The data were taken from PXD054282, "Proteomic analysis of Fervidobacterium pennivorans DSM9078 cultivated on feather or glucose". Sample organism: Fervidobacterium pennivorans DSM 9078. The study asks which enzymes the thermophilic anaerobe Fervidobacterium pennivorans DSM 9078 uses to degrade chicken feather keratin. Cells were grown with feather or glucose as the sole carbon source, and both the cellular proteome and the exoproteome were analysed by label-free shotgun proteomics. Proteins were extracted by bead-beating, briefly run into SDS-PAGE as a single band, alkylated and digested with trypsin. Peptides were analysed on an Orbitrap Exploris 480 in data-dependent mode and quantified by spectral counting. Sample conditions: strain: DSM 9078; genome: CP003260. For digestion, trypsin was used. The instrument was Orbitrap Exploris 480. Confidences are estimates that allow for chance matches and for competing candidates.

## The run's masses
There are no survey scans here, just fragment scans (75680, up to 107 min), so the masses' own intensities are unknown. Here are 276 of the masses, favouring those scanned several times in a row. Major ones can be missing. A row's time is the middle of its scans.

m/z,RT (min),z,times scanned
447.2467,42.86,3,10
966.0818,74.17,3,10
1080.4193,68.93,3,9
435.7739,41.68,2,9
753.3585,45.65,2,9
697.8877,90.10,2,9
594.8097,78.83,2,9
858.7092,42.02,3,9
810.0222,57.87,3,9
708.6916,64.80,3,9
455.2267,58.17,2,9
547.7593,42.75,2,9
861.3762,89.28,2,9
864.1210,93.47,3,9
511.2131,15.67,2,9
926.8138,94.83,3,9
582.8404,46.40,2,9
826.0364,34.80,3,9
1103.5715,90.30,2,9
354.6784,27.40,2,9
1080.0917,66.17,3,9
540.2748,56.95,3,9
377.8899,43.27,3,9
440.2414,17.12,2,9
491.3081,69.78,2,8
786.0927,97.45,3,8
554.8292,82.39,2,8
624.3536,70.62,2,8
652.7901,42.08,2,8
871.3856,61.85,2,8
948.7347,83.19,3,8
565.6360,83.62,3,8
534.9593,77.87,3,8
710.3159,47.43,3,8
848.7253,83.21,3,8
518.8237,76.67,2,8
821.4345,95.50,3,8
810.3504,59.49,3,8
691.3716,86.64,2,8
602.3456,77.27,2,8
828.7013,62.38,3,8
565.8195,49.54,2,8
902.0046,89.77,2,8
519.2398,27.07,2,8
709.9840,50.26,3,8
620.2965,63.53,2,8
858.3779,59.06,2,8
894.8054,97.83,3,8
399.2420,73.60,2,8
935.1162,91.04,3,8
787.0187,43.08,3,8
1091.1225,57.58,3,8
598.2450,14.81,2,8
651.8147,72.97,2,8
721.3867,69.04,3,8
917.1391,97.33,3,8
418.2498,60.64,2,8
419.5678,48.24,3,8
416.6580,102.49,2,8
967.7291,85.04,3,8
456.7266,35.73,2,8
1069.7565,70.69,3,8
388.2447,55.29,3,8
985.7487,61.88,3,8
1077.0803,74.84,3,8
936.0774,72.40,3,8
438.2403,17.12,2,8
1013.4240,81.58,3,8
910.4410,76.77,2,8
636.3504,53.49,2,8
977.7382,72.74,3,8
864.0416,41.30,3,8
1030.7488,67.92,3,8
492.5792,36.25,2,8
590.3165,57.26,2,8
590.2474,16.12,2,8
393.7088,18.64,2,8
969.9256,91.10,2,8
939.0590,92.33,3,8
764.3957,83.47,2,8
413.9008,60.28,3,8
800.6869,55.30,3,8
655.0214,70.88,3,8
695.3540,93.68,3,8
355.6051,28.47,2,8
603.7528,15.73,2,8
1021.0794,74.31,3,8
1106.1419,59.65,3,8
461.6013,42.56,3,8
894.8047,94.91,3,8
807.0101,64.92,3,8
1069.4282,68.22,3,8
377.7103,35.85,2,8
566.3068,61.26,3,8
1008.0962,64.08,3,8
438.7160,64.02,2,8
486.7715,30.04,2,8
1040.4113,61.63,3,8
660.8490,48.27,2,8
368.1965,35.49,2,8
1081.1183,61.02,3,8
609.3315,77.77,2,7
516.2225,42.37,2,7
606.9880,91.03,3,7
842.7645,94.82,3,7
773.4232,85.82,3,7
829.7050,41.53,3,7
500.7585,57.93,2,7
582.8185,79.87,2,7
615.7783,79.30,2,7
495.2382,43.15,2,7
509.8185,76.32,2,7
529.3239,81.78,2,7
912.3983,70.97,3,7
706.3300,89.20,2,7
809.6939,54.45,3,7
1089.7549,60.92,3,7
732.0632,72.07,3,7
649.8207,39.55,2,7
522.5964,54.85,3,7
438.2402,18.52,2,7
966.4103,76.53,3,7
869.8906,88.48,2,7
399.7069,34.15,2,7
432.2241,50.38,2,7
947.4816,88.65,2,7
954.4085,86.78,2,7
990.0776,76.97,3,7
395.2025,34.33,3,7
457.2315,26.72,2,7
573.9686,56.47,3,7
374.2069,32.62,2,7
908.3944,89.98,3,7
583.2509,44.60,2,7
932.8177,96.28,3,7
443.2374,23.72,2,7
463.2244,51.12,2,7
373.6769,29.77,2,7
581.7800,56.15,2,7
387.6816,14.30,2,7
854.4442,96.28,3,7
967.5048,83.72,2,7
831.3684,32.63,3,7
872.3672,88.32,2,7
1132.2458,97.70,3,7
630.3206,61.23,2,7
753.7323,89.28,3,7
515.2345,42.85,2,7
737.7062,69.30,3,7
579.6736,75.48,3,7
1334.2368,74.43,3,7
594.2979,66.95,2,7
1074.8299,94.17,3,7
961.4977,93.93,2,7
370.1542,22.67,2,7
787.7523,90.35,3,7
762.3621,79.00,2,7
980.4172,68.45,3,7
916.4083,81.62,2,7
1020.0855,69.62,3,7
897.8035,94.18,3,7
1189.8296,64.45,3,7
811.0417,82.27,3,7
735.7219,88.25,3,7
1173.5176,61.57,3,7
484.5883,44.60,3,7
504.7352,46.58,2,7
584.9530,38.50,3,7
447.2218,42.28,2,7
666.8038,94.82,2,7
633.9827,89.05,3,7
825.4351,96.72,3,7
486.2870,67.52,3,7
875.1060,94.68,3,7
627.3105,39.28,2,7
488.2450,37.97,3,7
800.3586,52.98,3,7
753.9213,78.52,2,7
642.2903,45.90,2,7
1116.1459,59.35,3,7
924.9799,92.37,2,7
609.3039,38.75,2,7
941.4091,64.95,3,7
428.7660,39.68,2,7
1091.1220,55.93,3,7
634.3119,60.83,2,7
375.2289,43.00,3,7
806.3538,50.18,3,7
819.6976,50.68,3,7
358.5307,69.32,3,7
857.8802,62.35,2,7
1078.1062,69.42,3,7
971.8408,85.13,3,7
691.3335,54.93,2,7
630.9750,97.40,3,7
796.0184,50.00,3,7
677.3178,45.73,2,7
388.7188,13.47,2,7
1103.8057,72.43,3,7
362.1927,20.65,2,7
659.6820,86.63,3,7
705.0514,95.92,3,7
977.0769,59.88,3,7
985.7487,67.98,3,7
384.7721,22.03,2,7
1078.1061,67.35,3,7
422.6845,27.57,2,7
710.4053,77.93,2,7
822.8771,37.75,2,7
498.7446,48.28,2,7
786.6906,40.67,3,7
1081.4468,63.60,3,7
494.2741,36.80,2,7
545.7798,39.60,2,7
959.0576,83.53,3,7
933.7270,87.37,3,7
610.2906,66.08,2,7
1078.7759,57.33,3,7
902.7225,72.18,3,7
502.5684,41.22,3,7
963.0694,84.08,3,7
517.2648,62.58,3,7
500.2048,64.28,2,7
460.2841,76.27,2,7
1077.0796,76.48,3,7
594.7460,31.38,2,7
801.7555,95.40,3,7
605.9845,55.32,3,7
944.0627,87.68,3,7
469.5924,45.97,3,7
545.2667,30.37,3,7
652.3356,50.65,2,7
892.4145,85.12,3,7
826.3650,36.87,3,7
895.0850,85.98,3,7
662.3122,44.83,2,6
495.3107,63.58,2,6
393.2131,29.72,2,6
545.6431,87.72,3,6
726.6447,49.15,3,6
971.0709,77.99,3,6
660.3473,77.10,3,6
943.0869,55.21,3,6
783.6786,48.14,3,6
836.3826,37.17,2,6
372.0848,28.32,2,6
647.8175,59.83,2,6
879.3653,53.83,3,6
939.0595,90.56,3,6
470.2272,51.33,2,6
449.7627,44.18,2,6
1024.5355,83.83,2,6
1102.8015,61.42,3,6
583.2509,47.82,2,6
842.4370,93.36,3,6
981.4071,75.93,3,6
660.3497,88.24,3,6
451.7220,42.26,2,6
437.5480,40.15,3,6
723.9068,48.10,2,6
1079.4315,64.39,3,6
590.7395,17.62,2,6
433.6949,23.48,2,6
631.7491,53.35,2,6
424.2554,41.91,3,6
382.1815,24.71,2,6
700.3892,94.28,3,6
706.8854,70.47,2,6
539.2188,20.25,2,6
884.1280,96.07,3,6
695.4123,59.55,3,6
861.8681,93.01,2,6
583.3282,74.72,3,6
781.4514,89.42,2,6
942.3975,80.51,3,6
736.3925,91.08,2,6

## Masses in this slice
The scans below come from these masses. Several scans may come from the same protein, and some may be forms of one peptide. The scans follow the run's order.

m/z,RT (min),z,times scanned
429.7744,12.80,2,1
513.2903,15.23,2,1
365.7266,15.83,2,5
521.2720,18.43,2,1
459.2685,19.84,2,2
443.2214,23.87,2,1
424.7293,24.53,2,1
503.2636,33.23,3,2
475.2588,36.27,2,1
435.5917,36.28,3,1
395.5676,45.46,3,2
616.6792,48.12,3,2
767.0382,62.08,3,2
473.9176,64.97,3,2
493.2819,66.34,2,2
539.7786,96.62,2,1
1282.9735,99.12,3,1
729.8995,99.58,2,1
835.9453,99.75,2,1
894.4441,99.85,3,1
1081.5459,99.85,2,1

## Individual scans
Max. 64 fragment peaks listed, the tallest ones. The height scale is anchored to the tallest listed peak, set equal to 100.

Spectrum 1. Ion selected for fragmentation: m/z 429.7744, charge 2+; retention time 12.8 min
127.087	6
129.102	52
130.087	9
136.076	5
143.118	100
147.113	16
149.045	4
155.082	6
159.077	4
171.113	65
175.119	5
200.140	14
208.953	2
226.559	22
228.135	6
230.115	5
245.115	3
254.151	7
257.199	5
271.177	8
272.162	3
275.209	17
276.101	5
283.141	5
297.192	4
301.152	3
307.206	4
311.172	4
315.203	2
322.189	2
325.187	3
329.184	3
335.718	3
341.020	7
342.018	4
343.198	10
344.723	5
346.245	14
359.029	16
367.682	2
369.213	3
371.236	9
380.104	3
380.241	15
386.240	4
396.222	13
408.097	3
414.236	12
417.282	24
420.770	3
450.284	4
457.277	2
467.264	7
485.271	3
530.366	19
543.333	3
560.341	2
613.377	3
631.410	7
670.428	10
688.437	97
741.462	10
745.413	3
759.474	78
Assignments:
147.113: y(1)
275.209: y(2)
346.245: y(3)
417.282: y(4)
530.366: y(5)
631.410: y(6)
688.437: y(7)
344.723: y(7)(2+)
759.474: y(8)
380.241: y(8)(2+)
171.113: b(2)
228.135: b(3)
329.184: b(4)
129.102: y(1)-H2O
130.087: y(1)-NH3
257.199: y(2)-H2O
307.206: y(6)-H2O(2+)
670.428: y(7)-H2O
335.718: y(7)-H2O(2+)
741.462: y(8)-H2O
371.236: y(8)-H2O(2+)
311.172: b(4)-H2O
143.118: a(2)
200.140: a(3)
420.770: precursor-H2O(2+)
159.077: GT internal
230.115: AGT internal
254.151: GTI-H2O internal
271.177: AAK internal
272.162: GTI internal
343.198: AGTI internal
Peptide call: VAGTIAAKK
Estimated confidence: firm, 99%

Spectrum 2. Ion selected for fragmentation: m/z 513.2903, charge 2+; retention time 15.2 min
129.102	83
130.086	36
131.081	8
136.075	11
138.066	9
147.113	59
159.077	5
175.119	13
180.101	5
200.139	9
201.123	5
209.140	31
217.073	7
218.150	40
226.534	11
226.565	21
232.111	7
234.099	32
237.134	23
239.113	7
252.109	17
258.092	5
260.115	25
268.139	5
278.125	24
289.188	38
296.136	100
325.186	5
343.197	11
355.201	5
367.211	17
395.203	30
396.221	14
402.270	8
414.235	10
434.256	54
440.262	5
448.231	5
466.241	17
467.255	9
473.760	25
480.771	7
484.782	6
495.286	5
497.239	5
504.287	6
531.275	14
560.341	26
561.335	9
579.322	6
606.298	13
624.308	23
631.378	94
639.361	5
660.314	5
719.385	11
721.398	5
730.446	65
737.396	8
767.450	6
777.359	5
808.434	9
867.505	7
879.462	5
Assignments:
147.113: y(1)
218.150: y(2)
289.188: y(3)
402.270: y(4)
560.341: y(6)
631.378: y(7)
730.446: y(8)
867.505: y(9)
434.256: y(9)(2+)
484.782: y(10)(2+)
159.077: b(2)
296.136: b(3)
395.203: b(4)
466.241: b(5)
624.308: b(7)
737.396: b(8)
808.434: b(9)
879.462: b(10)
129.102: y(1)-H2O
130.086: y(1)-NH3
200.139: y(2)-H2O
201.123: y(2)-NH3
278.125: b(3)-H2O
448.231: b(5)-H2O
606.298: b(7)-H2O
719.385: b(8)-H2O
131.081: a(2)
268.139: a(3)
367.211: a(4)
504.287: precursor-H2O(2+)
209.140: HV-CO internal
237.134: HV internal
239.113: TH internal
343.197: AGTI internal
Peptide call: GTHVAGTIAAK
Estimated confidence: firm, 99%

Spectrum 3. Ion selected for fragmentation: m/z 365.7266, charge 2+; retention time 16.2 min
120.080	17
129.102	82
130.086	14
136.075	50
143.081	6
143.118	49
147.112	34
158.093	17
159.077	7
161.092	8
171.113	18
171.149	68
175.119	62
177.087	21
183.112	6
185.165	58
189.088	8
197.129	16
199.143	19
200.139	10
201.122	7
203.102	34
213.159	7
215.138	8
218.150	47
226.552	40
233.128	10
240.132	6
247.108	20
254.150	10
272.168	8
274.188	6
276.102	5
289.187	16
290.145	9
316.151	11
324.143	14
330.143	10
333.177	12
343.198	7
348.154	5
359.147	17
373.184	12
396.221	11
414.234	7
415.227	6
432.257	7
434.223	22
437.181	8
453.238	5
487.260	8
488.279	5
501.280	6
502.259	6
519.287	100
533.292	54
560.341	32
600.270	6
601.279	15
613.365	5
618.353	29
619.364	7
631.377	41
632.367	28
Compared with scan 1, this peptide measures about 128.10 Da lighter. Recurring here: scan 1's b(2) and y(1). Shifted by that mass: scan 1's y(3) to 218.150 (y(2) here), y(4) to 289.187 (y(3) here), y(7) to 560.341 (y(6) here), y(8) to 631.377 (y(7) here).
Assignments:
147.112: y(1)
218.150: y(2)
289.187: y(3)
560.341: y(6)
631.377: y(7)
171.113: b(2)
129.102: y(1)-H2O
130.086: y(1)-NH3
201.122: y(2)-NH3
613.365: y(7)-H2O
143.118: a(2)
200.139: a(3)
343.198: AGTI internal
Peptide call: VAGTIAAK
Estimated confidence: firm, 98%

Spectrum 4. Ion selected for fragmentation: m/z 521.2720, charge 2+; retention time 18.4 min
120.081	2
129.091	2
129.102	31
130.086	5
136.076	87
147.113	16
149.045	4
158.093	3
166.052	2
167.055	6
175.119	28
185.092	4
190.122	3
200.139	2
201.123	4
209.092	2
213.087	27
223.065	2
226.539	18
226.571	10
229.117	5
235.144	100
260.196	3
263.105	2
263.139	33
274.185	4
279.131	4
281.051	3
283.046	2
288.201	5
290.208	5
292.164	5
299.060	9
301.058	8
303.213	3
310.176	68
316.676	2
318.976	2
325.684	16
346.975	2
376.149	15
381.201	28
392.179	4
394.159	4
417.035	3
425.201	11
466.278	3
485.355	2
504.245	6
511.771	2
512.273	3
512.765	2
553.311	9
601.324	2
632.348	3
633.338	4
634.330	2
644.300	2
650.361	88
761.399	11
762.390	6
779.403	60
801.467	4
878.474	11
Assignments:
175.119: y(1)
303.213: y(2)
466.278: y(3)
553.311: y(4)
650.361: y(5)
325.684: y(5)(2+)
779.403: y(6)
878.474: y(7)
263.139: b(2)
392.179: b(3)
158.093: y(1)-NH3
632.348: y(5)-H2O
633.338: y(5)-NH3
316.676: y(5)-H2O(2+)
761.399: y(6)-H2O
381.201: y(6)-H2O(2+)
235.144: a(2)
185.092: PS internal
201.123: VE-CO internal
229.117: VE internal
292.164: YK internal
136.076: imm. Y
Peptide call: YVEPSYKR
Estimated confidence: firm, 99%

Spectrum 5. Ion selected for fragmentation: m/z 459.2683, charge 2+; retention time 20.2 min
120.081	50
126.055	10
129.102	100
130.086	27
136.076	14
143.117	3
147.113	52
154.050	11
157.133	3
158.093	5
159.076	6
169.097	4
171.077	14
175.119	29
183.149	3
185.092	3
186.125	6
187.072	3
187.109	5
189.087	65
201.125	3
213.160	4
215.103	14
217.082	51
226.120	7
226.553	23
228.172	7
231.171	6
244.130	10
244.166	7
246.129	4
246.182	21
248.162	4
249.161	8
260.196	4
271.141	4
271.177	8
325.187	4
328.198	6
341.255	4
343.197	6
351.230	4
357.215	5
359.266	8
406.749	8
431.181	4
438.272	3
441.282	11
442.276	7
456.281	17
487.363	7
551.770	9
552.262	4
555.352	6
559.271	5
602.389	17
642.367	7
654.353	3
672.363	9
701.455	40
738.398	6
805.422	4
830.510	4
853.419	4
Assignments:
147.113: y(1)
246.182: y(2)
359.266: y(3)
487.363: y(4)
602.389: y(5)
701.455: y(6)
351.230: y(6)(2+)
830.510: y(7)
217.082: b(2)
431.181: b(4)
559.271: b(5)
672.363: b(6)
129.102: y(1)-H2O
130.086: y(1)-NH3
228.172: y(2)-H2O
341.255: y(3)-H2O
406.749: y(7)-H2O(2+)
654.353: b(6)-H2O
189.087: a(2)
187.109: VD-CO internal
213.160: IV internal
215.103: VD internal
244.130: DK internal
343.197: VDK internal
357.215: DKI internal
456.281: VDKI internal
Peptide call: SEVDKIVK
Estimated confidence: firm, 99%

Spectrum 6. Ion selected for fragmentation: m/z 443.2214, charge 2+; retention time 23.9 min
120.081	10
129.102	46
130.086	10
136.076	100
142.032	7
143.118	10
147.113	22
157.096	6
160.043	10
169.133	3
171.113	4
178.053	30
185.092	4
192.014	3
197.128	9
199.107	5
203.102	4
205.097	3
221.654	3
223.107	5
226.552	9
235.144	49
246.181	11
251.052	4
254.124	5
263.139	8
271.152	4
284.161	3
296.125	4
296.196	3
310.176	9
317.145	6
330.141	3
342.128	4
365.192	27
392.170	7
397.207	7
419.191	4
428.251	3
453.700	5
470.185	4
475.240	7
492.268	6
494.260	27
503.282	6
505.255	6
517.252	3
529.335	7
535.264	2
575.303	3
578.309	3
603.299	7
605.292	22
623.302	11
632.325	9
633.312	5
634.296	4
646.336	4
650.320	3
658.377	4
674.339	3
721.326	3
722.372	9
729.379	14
Relative to scan 4, the neutral mass is about 156.10 Da lighter. The peaks in common include scan 4's b(2). Moved by the same mass: scan 4's y(2) to 147.113 (y(1) here), y(3) to 310.176 (y(2) here), y(4) to 397.207 (y(3) here), y(5) to 494.260 (y(4) here), y(6) to 623.302 (y(5) here).
Assignments:
147.113: y(1)
310.176: y(2)
397.207: y(3)
494.260: y(4)
623.302: y(5)
722.372: y(6)
263.139: b(2)
129.102: y(1)-H2O
130.086: y(1)-NH3
605.292: y(5)-H2O
235.144: a(2)
157.096: PS-CO internal
185.092: PS internal
136.076: imm. Y
Peptide call: YVEPSYK
Estimated confidence: firm, 99%

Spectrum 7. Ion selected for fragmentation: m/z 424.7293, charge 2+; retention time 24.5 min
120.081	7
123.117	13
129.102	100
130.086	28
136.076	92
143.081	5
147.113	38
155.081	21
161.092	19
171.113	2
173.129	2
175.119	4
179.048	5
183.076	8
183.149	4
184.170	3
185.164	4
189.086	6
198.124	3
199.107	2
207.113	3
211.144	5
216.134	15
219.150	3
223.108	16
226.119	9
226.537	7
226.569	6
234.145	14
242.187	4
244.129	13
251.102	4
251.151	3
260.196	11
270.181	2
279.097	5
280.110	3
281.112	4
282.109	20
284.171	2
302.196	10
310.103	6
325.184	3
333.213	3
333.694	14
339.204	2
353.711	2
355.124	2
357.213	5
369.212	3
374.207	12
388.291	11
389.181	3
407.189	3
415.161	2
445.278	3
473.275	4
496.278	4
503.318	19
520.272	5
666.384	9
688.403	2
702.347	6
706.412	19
Assignments:
147.113: y(1)
260.196: y(2)
388.291: y(3)
503.318: y(4)
666.384: y(5)
333.694: y(5)(2+)
369.212: y(6)(2+)
183.076: b(2)
702.347: b(6)
129.102: y(1)-H2O
130.086: y(1)-NH3
242.187: y(2)-H2O
325.184: y(5)-NH3(2+)
155.081: a(2)
357.213: DKI internal
407.189: YDK internal
520.272: YDKI internal
136.076: imm. Y
Peptide call: [Gln->pyro-Glu]-QAYDKIK
Estimated confidence: firm, 99%

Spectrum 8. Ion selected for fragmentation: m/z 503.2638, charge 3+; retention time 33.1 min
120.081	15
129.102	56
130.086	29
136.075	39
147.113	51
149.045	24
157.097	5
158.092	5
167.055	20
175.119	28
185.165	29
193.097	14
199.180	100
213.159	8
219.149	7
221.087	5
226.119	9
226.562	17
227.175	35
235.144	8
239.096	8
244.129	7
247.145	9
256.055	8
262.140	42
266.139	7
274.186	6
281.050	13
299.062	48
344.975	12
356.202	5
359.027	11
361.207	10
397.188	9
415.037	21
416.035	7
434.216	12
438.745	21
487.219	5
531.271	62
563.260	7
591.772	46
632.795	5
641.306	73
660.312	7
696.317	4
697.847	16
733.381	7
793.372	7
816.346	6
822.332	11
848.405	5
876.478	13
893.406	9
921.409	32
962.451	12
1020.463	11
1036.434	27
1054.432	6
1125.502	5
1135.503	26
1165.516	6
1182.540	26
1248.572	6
Assignments:
147.113: y(1)
262.140: y(2)
361.207: y(3)
733.381: y(6)
848.405: y(7)
962.451: y(8)
563.260: y(9)(2+)
1182.540: y(10)
591.772: y(10)(2+)
641.306: y(11)(2+)
697.847: y(12)(2+)
227.175: b(2)
129.102: y(1)-H2O
130.086: y(1)-NH3
244.129: y(2)-H2O
1165.516: y(10)-NH3
632.795: y(11)-NH3(2+)
199.180: a(2)
157.097: VG internal
185.165: LV-CO internal
213.159: LV internal
136.075: imm. Y
Peptide call: ILVGYNDRSEVDK
Estimated confidence: firm, 99%

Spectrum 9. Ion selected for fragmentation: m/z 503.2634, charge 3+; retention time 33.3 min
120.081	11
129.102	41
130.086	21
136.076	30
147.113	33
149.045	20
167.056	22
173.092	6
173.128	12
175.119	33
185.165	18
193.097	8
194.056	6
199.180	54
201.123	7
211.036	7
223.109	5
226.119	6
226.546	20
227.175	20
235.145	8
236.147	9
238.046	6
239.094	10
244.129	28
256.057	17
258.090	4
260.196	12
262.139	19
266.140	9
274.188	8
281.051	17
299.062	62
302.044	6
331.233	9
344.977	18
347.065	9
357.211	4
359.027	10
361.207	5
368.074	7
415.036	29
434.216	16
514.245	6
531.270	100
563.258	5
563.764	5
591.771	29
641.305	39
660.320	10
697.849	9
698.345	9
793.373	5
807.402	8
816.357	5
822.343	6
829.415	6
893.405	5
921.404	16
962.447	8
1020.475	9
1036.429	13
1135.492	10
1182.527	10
Same precursor as scan 8 and at about the same time. The peaks in common include scan 8's y(2), y(3), y(8), y(9)(2+), y(10), y(10)(2+), y(11)(2+) and y(12)(2+).
Assignments:
147.113: y(1)
262.139: y(2)
361.207: y(3)
962.447: y(8)
563.258: y(9)(2+)
1182.527: y(10)
591.771: y(10)(2+)
641.305: y(11)(2+)
697.849: y(12)(2+)
227.175: b(2)
129.102: y(1)-H2O
130.086: y(1)-NH3
244.129: y(2)-H2O
199.180: a(2)
136.076: imm. Y
563.764: y(9)(2+) isotope
698.345: y(12)(2+) isotope
Peptide call: ILVGYNDRSEVDK
Estimated confidence: firm, 99%

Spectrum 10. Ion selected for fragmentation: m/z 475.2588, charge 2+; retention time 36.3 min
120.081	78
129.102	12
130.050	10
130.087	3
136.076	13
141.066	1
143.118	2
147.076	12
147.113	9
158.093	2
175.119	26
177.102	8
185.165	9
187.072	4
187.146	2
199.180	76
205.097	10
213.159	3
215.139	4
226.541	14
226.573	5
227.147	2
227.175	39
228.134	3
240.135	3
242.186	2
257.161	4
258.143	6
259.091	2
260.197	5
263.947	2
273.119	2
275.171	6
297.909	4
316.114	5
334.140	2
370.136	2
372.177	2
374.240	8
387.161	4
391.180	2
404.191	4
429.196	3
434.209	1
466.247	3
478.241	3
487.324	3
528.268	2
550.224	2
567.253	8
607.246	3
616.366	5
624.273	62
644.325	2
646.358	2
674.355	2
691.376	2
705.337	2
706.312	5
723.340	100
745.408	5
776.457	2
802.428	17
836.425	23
Compared with scan 9, the neutral mass is about 558.27 Da lighter. Recurring here: scan 9's b(2). Shifted by that mass: scan 9's y(8) to 404.191 (y(3) here), y(10) to 624.273 (y(5) here).
Assignments:
175.119: y(1)
404.191: y(3)
567.253: y(4)
624.273: y(5)
723.340: y(6)
836.425: y(7)
227.175: b(2)
158.093: y(1)-NH3
273.119: y(2)-NH3
387.161: y(3)-NH3
550.224: y(4)-NH3
607.246: y(5)-NH3
705.337: y(6)-H2O
706.312: y(6)-NH3
199.180: a(2)
185.165: LV-CO internal
213.159: LV internal
136.076: imm. Y
Peptide call: ILVGYNDR
Estimated confidence: firm, 99%
Likely co-fragmented peptide: FGEEIVQK (2+), giving y(1) 147.113, b(2) 205.097, y(2) 275.171, b(3) 334.140, y(3) 374.240, y(4) 487.324, y(5) 616.366, y(6) 745.408, y(7) 802.428

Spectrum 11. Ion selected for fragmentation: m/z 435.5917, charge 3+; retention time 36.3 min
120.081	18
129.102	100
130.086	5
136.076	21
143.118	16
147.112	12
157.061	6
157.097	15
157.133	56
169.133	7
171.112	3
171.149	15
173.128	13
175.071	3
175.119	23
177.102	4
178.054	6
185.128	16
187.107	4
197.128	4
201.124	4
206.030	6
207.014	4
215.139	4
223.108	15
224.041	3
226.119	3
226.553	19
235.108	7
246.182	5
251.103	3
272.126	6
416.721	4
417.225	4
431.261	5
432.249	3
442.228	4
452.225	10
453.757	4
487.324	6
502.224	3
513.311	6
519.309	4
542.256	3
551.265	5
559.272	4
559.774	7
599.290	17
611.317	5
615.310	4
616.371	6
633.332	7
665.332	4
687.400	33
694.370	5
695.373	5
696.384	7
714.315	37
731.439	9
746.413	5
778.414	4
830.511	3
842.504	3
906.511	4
Assignments:
147.112: y(1)
246.182: y(2)
665.332: y(6)
778.414: y(7)
906.511: y(8)
453.757: y(8)(2+)
129.102: y(1)-H2O
130.086: y(1)-NH3
171.149: a(2)
Peptide call: VVSIKLNGM[Oxidation]TVK
Estimated confidence: good, 90%

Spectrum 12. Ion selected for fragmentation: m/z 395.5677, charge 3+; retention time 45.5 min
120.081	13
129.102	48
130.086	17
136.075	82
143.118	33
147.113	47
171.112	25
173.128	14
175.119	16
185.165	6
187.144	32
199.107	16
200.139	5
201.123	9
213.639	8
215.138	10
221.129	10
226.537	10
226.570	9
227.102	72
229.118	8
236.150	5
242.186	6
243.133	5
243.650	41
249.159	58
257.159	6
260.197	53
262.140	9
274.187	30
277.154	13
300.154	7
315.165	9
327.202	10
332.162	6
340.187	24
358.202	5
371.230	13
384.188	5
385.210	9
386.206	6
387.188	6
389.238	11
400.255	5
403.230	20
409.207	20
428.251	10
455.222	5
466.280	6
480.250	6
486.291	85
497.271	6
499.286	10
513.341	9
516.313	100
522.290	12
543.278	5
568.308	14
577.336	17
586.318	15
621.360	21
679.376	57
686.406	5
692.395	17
Assignments:
147.113: y(1)
260.197: y(2)
389.238: y(3)
486.291: y(4)
243.650: y(4)(2+)
686.406: y(6)
200.139: b(2)
315.165: b(3)
428.251: b(4)
499.286: b(5)
586.318: b(6)
129.102: y(1)-H2O
130.086: y(1)-NH3
242.186: y(2)-H2O
371.230: y(3)-H2O
568.308: b(6)-H2O
400.255: a(4)
300.154: DLA internal
340.187: LPE internal
387.188: DLAS internal
Peptide call: AKDLASLPEIK
Estimated confidence: firm, 99%

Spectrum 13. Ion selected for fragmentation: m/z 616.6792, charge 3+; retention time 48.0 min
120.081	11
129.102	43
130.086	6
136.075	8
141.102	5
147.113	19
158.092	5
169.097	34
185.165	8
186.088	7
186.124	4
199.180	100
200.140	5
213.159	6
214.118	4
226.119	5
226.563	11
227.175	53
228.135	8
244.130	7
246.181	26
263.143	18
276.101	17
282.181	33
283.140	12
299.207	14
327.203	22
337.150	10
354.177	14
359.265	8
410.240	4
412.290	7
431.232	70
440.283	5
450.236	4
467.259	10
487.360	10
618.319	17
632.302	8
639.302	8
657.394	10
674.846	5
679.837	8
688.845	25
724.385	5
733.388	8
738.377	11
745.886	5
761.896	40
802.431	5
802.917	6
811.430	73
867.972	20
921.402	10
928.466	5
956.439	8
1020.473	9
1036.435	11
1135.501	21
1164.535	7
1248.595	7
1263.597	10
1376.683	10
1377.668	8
Relative to scan 8, the neutral mass is about 340.25 Da heavier. Recurring here: scan 8's b(2) and y(1). Shifted by that mass, divided by the ion's charge: that scan's y(9)(2+) to 733.388 (y(12)(2+) here), y(10)(2+) to 761.896 (y(13)(2+) here), y(11)(2+) to 811.430 (y(14)(2+) here), y(12)(2+) to 867.972 (y(15)(2+) here).
Assignments:
147.113: y(1)
246.181: y(2)
359.265: y(3)
487.360: y(4)
733.388: y(12)(2+)
761.896: y(13)(2+)
811.430: y(14)(2+)
867.972: y(15)(2+)
227.175: b(2)
129.102: y(1)-H2O
130.086: y(1)-NH3
724.385: y(12)-H2O(2+)
802.431: y(14)-H2O(2+)
802.917: y(14)-NH3(2+)
199.180: a(2)
136.075: imm. Y
Peptide call: ILVGYNDRSEVDKIVK
Estimated confidence: firm, 99%

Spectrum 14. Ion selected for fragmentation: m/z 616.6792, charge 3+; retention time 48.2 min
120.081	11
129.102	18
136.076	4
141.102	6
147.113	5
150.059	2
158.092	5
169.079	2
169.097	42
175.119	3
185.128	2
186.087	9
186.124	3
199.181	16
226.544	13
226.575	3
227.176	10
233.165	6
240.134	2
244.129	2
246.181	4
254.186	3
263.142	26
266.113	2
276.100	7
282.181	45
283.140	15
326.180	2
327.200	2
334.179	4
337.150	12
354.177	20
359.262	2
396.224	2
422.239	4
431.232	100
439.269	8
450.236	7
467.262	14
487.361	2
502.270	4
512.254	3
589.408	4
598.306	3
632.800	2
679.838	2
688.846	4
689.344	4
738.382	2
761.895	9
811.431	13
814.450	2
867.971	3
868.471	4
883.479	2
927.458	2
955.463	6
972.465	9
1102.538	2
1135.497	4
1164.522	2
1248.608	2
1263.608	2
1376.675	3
The same precursor as scan 13 and at about the same time. Shared peaks include scan 13's b(2), y(1), y(2), y(3), y(4), y(13)(2+), y(14)(2+) and y(15)(2+).
Assignments:
147.113: y(1)
246.181: y(2)
359.262: y(3)
487.361: y(4)
761.895: y(13)(2+)
811.431: y(14)(2+)
867.971: y(15)(2+)
227.176: b(2)
129.102: y(1)-H2O
199.181: a(2)
136.076: imm. Y
868.471: y(15)(2+) isotope
Peptide call: ILVGYNDRSEVDKIVK
Estimated confidence: good, 90%

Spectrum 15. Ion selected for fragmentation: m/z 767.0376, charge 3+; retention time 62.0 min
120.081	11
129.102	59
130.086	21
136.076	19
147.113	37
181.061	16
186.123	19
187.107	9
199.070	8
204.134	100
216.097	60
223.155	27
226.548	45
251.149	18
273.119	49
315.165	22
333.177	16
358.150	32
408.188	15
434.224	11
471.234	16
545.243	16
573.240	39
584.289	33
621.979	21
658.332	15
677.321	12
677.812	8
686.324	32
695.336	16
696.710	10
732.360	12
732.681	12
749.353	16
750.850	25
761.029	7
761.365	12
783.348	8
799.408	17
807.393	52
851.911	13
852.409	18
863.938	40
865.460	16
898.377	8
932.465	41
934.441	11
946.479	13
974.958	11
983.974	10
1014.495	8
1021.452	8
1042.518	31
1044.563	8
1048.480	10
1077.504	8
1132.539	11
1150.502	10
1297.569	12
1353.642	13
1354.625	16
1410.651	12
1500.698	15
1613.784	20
Assignments:
147.113: y(1)
204.134: y(2)
333.177: y(3)
434.224: y(4)
783.348: y(7)
898.377: y(8)
584.289: y(10)(2+)
677.321: y(12)(2+)
1500.698: y(13)
750.850: y(13)(2+)
1613.784: y(14)
807.393: y(14)(2+)
863.938: y(15)(2+)
932.465: y(16)(2+)
695.336: y(18)(3+)
216.097: b(2)
273.119: b(3)
573.240: b(5)
686.324: b(6)
799.408: b(7)
946.479: b(8)
1132.539: b(10)
851.911: b(15)(2+)
983.974: b(17)(2+)
1048.480: b(18)(2+)
129.102: y(1)-H2O
130.086: y(1)-NH3
186.123: y(2)-H2O
187.107: y(2)-NH3
315.165: y(3)-H2O
199.070: b(2)-NH3
974.958: b(17)-H2O(2+)
545.243: a(5)
658.332: a(6)
761.029: precursor-H2O(3+)
761.365: precursor-NH3(3+)
223.155: HI-CO internal
251.149: HI internal
358.150: GYH internal
471.234: GYHI internal
120.081: imm. F
136.076: imm. Y
852.409: b(15)(2+) isotope
Peptide call: SQGYHILFGELRDGEYTEGK
Estimated confidence: firm, 99%

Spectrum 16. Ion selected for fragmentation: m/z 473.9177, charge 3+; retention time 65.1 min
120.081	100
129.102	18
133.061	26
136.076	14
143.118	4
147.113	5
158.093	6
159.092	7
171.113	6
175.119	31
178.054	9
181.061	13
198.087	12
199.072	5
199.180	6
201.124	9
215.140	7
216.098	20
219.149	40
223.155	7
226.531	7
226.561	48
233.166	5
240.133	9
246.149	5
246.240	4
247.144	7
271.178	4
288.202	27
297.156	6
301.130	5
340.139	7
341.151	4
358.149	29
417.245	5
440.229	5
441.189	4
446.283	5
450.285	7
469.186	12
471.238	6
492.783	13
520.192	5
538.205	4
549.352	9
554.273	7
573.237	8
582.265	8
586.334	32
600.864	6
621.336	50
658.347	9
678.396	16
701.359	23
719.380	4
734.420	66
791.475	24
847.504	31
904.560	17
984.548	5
Against scan 15, this peptide measures about 879.36 Da lighter. Shared peaks include scan 15's b(2) and b(5). Moved by the same mass, divided by the ion's charge: scan 15's y(13) to 621.336 (y(5) here), y(14) to 734.420 (y(6) here), y(16)(2+) to 492.783 (y(8)(2+) here).
Assignments:
175.119: y(1)
288.202: y(2)
417.245: y(3)
621.336: y(5)
734.420: y(6)
847.504: y(7)
492.783: y(8)(2+)
216.098: b(2)
573.237: b(5)
158.093: y(1)-NH3
271.178: y(2)-NH3
658.347: y(11)-NH3(2+)
198.087: b(2)-H2O
199.072: b(2)-NH3
301.130: YH internal
358.149: GYH internal
471.238: GYHI internal
120.081: imm. F
136.076: imm. Y
Peptide call: SQGYHILFGELR
Estimated confidence: firm, 99%

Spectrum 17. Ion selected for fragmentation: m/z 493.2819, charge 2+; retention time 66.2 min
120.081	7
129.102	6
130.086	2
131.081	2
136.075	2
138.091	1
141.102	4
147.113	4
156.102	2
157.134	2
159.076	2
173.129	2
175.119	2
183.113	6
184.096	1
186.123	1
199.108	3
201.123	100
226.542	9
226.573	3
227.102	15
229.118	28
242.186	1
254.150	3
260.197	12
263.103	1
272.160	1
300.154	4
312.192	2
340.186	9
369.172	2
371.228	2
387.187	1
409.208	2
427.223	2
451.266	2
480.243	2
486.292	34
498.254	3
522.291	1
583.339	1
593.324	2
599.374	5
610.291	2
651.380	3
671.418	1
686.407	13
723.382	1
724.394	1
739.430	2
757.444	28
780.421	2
Relative to scan 12, this peptide measures about 199.13 Da lighter. The peaks in common include that scan's y(1), y(2), y(4) and y(6). Shifted by that mass: that scan's b(4) to 229.118 (b(2) here), b(5) to 300.154 (b(3) here), b(6) to 387.187 (b(4) here).
Assignments:
147.113: y(1)
260.197: y(2)
486.292: y(4)
599.374: y(5)
686.407: y(6)
757.444: y(7)
229.118: b(2)
300.154: b(3)
387.187: b(4)
129.102: y(1)-H2O
130.086: y(1)-NH3
242.186: y(2)-H2O
371.228: y(3)-H2O
739.430: y(7)-H2O
369.172: b(4)-H2O
201.123: a(2)
272.160: a(3)
131.081: AS-CO internal
159.076: AS internal
199.108: PE-CO internal
227.102: PE internal
340.186: LPE internal
Peptide call: DLASLPEIK
Estimated confidence: firm, 99%

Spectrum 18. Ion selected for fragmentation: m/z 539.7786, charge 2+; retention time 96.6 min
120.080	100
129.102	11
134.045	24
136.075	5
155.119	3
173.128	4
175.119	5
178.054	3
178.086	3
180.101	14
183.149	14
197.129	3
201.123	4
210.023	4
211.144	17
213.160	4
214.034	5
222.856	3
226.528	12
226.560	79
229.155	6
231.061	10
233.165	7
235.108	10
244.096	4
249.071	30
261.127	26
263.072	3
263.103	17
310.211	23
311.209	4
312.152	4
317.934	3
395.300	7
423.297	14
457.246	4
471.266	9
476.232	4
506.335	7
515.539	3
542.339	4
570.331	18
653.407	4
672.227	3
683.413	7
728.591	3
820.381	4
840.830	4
Assignments:
134.045: y(1)
249.071: y(2)
261.127: b(2)
471.266: b(4)
570.331: b(5)
683.413: b(6)
231.061: y(2)-H2O
197.129: b(2)-CH4SO
506.335: b(5)-CH4SO
542.339: a(5)
310.211: PIV internal
423.297: PIVI internal
457.246: M[Oxidation]PIV internal
120.080: imm. F
Peptide call: IM[Oxidation]PIVIFDD
Estimated confidence: firm, 99%

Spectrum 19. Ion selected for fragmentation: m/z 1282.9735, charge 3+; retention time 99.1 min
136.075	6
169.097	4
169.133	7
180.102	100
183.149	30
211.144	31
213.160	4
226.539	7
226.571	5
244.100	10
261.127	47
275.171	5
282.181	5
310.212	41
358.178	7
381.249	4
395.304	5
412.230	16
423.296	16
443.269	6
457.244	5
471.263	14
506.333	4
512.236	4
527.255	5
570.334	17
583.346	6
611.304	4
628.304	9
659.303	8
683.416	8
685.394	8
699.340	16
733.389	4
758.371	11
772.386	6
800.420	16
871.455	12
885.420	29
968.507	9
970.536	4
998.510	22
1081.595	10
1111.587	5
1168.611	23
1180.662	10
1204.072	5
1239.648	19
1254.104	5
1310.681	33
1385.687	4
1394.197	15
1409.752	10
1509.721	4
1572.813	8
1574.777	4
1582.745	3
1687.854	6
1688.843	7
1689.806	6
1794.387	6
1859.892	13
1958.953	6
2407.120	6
Relative to scan 18, this peptide measures about 2768.36 Da heavier. The peaks in common include scan 18's b(2), b(4), b(5) and b(6).
Assignments:
275.171: y(3)
412.230: y(4)
527.255: y(5)
628.304: y(6)
699.340: y(7)
885.420: y(8)
998.510: y(9)
1111.587: y(10)
1168.611: y(11)
1239.648: y(12)
1310.681: y(13)
1409.752: y(14)
1572.813: y(15)
1687.854: y(16)
1859.892: y(18)
1958.953: y(19)
2407.120: y(24)
1204.072: y(24)(2+)
1394.197: y(28)(2+)
1582.745: y(31)(2+)
261.127: b(2)
358.178: b(3)
471.263: b(4)
570.334: b(5)
683.416: b(6)
1385.687: y(28)-NH3(2+)
506.333: b(5)-CH4SO
443.269: a(4)
169.097: PA internal
183.149: PI-CO internal
211.144: PI internal
213.160: IV internal
282.181: PAL internal
310.212: PIV internal
381.249: PALV internal
423.296: PIVI internal
457.244: M[Oxidation]PIV internal
685.394: PIVIFD internal
136.075: imm. Y
1688.843: y(16) isotope
Peptide call: IM[Oxidation]PIVIFDDPALVGGNGYVGDDYVAAGIIWATDHGAK
Estimated confidence: firm, 99%

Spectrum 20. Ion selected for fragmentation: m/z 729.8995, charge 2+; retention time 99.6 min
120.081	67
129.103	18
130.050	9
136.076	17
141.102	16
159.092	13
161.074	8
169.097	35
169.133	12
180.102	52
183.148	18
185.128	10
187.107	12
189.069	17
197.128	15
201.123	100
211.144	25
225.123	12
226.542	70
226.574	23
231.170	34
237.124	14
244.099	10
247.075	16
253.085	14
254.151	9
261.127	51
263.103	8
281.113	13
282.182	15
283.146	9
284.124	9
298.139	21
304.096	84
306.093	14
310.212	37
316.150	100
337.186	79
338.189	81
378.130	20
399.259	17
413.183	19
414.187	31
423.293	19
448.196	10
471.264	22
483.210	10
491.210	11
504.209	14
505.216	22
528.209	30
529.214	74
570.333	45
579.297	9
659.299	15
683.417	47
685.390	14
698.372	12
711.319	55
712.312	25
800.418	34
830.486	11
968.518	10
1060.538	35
Assignments:
231.170: y(2)
399.259: y(4)
261.127: b(2)
471.264: b(4)
570.333: b(5)
683.417: b(6)
830.486: b(7)
1060.538: b(9)
197.128: b(2)-CH4SO
120.081: imm. F
Peptide call: IM[Oxidation]PIVIFDDPAIV
Estimated confidence: tentative, 50%
Close rivals: IM[Oxidation]PIVIFDDPALV, tentative, 50%

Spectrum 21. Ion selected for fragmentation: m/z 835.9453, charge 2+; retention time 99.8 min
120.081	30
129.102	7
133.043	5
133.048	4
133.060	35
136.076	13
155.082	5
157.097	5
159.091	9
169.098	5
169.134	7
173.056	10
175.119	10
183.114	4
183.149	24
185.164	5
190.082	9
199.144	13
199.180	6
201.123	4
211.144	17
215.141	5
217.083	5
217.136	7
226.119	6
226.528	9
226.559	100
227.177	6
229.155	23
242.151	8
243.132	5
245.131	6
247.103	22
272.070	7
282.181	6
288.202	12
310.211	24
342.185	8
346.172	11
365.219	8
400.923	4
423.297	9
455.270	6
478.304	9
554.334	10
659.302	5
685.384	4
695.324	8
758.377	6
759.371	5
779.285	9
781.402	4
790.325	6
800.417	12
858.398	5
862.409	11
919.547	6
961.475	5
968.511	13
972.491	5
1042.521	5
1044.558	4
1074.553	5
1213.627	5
Assignments:
133.060: y(1)
190.082: y(2)
247.103: y(3)
346.172: y(4)
245.131: b(2)
342.185: b(3)
455.270: b(4)
554.334: b(5)
173.056: y(2)-NH3
217.136: a(2)
282.181: PAI internal
310.211: PIV internal
423.297: PIVI internal
120.081: imm. F
Peptide call: IMPIVIFDDPAIVGGN
Estimated confidence: tentative, 50%
Close rivals: IMPIVIFDDPALVGGN, tentative, 50%

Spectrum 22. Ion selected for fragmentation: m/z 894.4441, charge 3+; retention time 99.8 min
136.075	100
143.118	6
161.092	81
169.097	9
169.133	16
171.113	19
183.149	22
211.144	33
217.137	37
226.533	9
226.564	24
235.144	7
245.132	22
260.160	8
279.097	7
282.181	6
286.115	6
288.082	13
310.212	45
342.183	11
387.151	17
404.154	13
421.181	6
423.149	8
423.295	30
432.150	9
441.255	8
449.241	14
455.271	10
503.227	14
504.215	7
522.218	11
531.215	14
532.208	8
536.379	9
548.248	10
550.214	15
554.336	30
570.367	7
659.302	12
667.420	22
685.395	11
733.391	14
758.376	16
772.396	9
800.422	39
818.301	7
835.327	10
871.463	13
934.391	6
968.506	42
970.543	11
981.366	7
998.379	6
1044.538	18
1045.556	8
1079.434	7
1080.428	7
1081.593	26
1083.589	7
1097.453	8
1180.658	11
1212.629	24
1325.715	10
Assignments:
161.092: y(2)
260.160: y(3)
245.132: b(2)
342.183: b(3)
455.271: b(4)
554.336: b(5)
667.420: b(6)
1044.538: b(9)
1212.629: b(11)
1325.715: b(12)
217.137: a(2)
282.181: PAL internal
286.115: GGNG internal
288.082: GDD internal
310.212: PIV internal
387.151: VGDD internal
423.295: PIVI internal
441.255: MPIV internal
570.367: PIVIF internal
685.395: PIVIFD internal
136.075: imm. Y
Peptide call: IMPIVIFDDPALVGGNGYVGDDYVAA
Estimated confidence: good, 90%

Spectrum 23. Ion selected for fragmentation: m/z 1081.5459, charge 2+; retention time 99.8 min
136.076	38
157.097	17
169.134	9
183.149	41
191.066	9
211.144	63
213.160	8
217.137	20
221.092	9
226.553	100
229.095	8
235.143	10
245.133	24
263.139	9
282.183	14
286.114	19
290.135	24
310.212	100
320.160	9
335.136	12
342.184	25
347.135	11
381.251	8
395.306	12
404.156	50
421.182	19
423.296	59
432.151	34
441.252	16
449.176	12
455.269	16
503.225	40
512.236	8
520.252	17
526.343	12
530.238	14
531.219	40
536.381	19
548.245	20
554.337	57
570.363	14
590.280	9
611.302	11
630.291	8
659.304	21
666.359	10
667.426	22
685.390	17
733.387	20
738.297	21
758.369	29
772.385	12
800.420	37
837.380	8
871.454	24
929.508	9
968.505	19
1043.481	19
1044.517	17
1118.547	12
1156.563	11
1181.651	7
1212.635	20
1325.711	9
Assignments:
191.066: y(2)
290.135: y(3)
738.297: y(8)
837.380: y(9)
1118.547: y(12)
245.133: b(2)
342.184: b(3)
455.269: b(4)
554.337: b(5)
667.426: b(6)
929.508: b(8)
1212.635: b(11)
1325.711: b(12)
217.137: a(2)
526.343: a(5)
229.095: GGN internal
282.183: PAI internal
286.114: GGNG internal
310.212: PIV internal
320.160: GYV internal
335.136: NGY internal
381.251: PAIV internal
423.296: PIVI internal
441.252: MPIV internal
570.363: PIVIF internal
685.390: PIVIFD internal
136.076: imm. Y
Peptide call: IMPIVIFDDPAIVGGNGYVGD
Estimated confidence: tentative, 50%
Close rivals: IMPIVIFDDPALVGGNGYVGD, tentative, 50%

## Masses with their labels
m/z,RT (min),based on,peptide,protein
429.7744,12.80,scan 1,VAGTIAAKK,fls
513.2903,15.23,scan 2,GTHVAGTIAAK,fls
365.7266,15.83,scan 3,VAGTIAAK,fls
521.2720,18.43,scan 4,YVEPSYKR,fls
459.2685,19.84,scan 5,SEVDKIVK,fls
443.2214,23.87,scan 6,YVEPSYK,fls
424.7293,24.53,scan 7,[Gln->pyro-Glu]-QAYDKIK,fls
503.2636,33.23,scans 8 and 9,ILVGYNDRSEVDK,fls
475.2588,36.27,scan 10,ILVGYNDR,fls
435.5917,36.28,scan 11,VVSIKLNGM[Oxidation]TVK,fls
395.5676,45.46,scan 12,AKDLASLPEIK,fls
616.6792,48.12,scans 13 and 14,ILVGYNDRSEVDKIVK,fls
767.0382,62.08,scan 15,SQGYHILFGELRDGEYTEGK,fls
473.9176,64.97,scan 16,SQGYHILFGELR,fls
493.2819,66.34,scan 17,DLASLPEIK,fls
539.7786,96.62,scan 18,IM[Oxidation]PIVIFDD,fls
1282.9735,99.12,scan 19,IM[Oxidation]PIVIFDDPALVGGNGYVGDDYVAAGIIWATDHGAK,fls
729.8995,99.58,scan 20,IM[Oxidation]PIVIFDDPAIV (I or L uncertain),fls
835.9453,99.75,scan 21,IMPIVIFDDPAIVGGN (I or L uncertain),fls
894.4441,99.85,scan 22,IMPIVIFDDPALVGGNGYVGDDYVAA,fls
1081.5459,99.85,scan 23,IMPIVIFDDPAIVGGNGYVGD (I or L uncertain),fls

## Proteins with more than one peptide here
- Scans 1, 2, 3, 4, 5, 6, 7, 8, 9, 10, 11, 12, 13, 14, 15, 16, 17, 18, 19, 20, 21, 22 and 23: 21 peptides of Fervidolysin (fls, Q93LQ6). These scans cover residues 31-77, 92-110, 119-126, 229-240 and 254-290 of its 699 residues.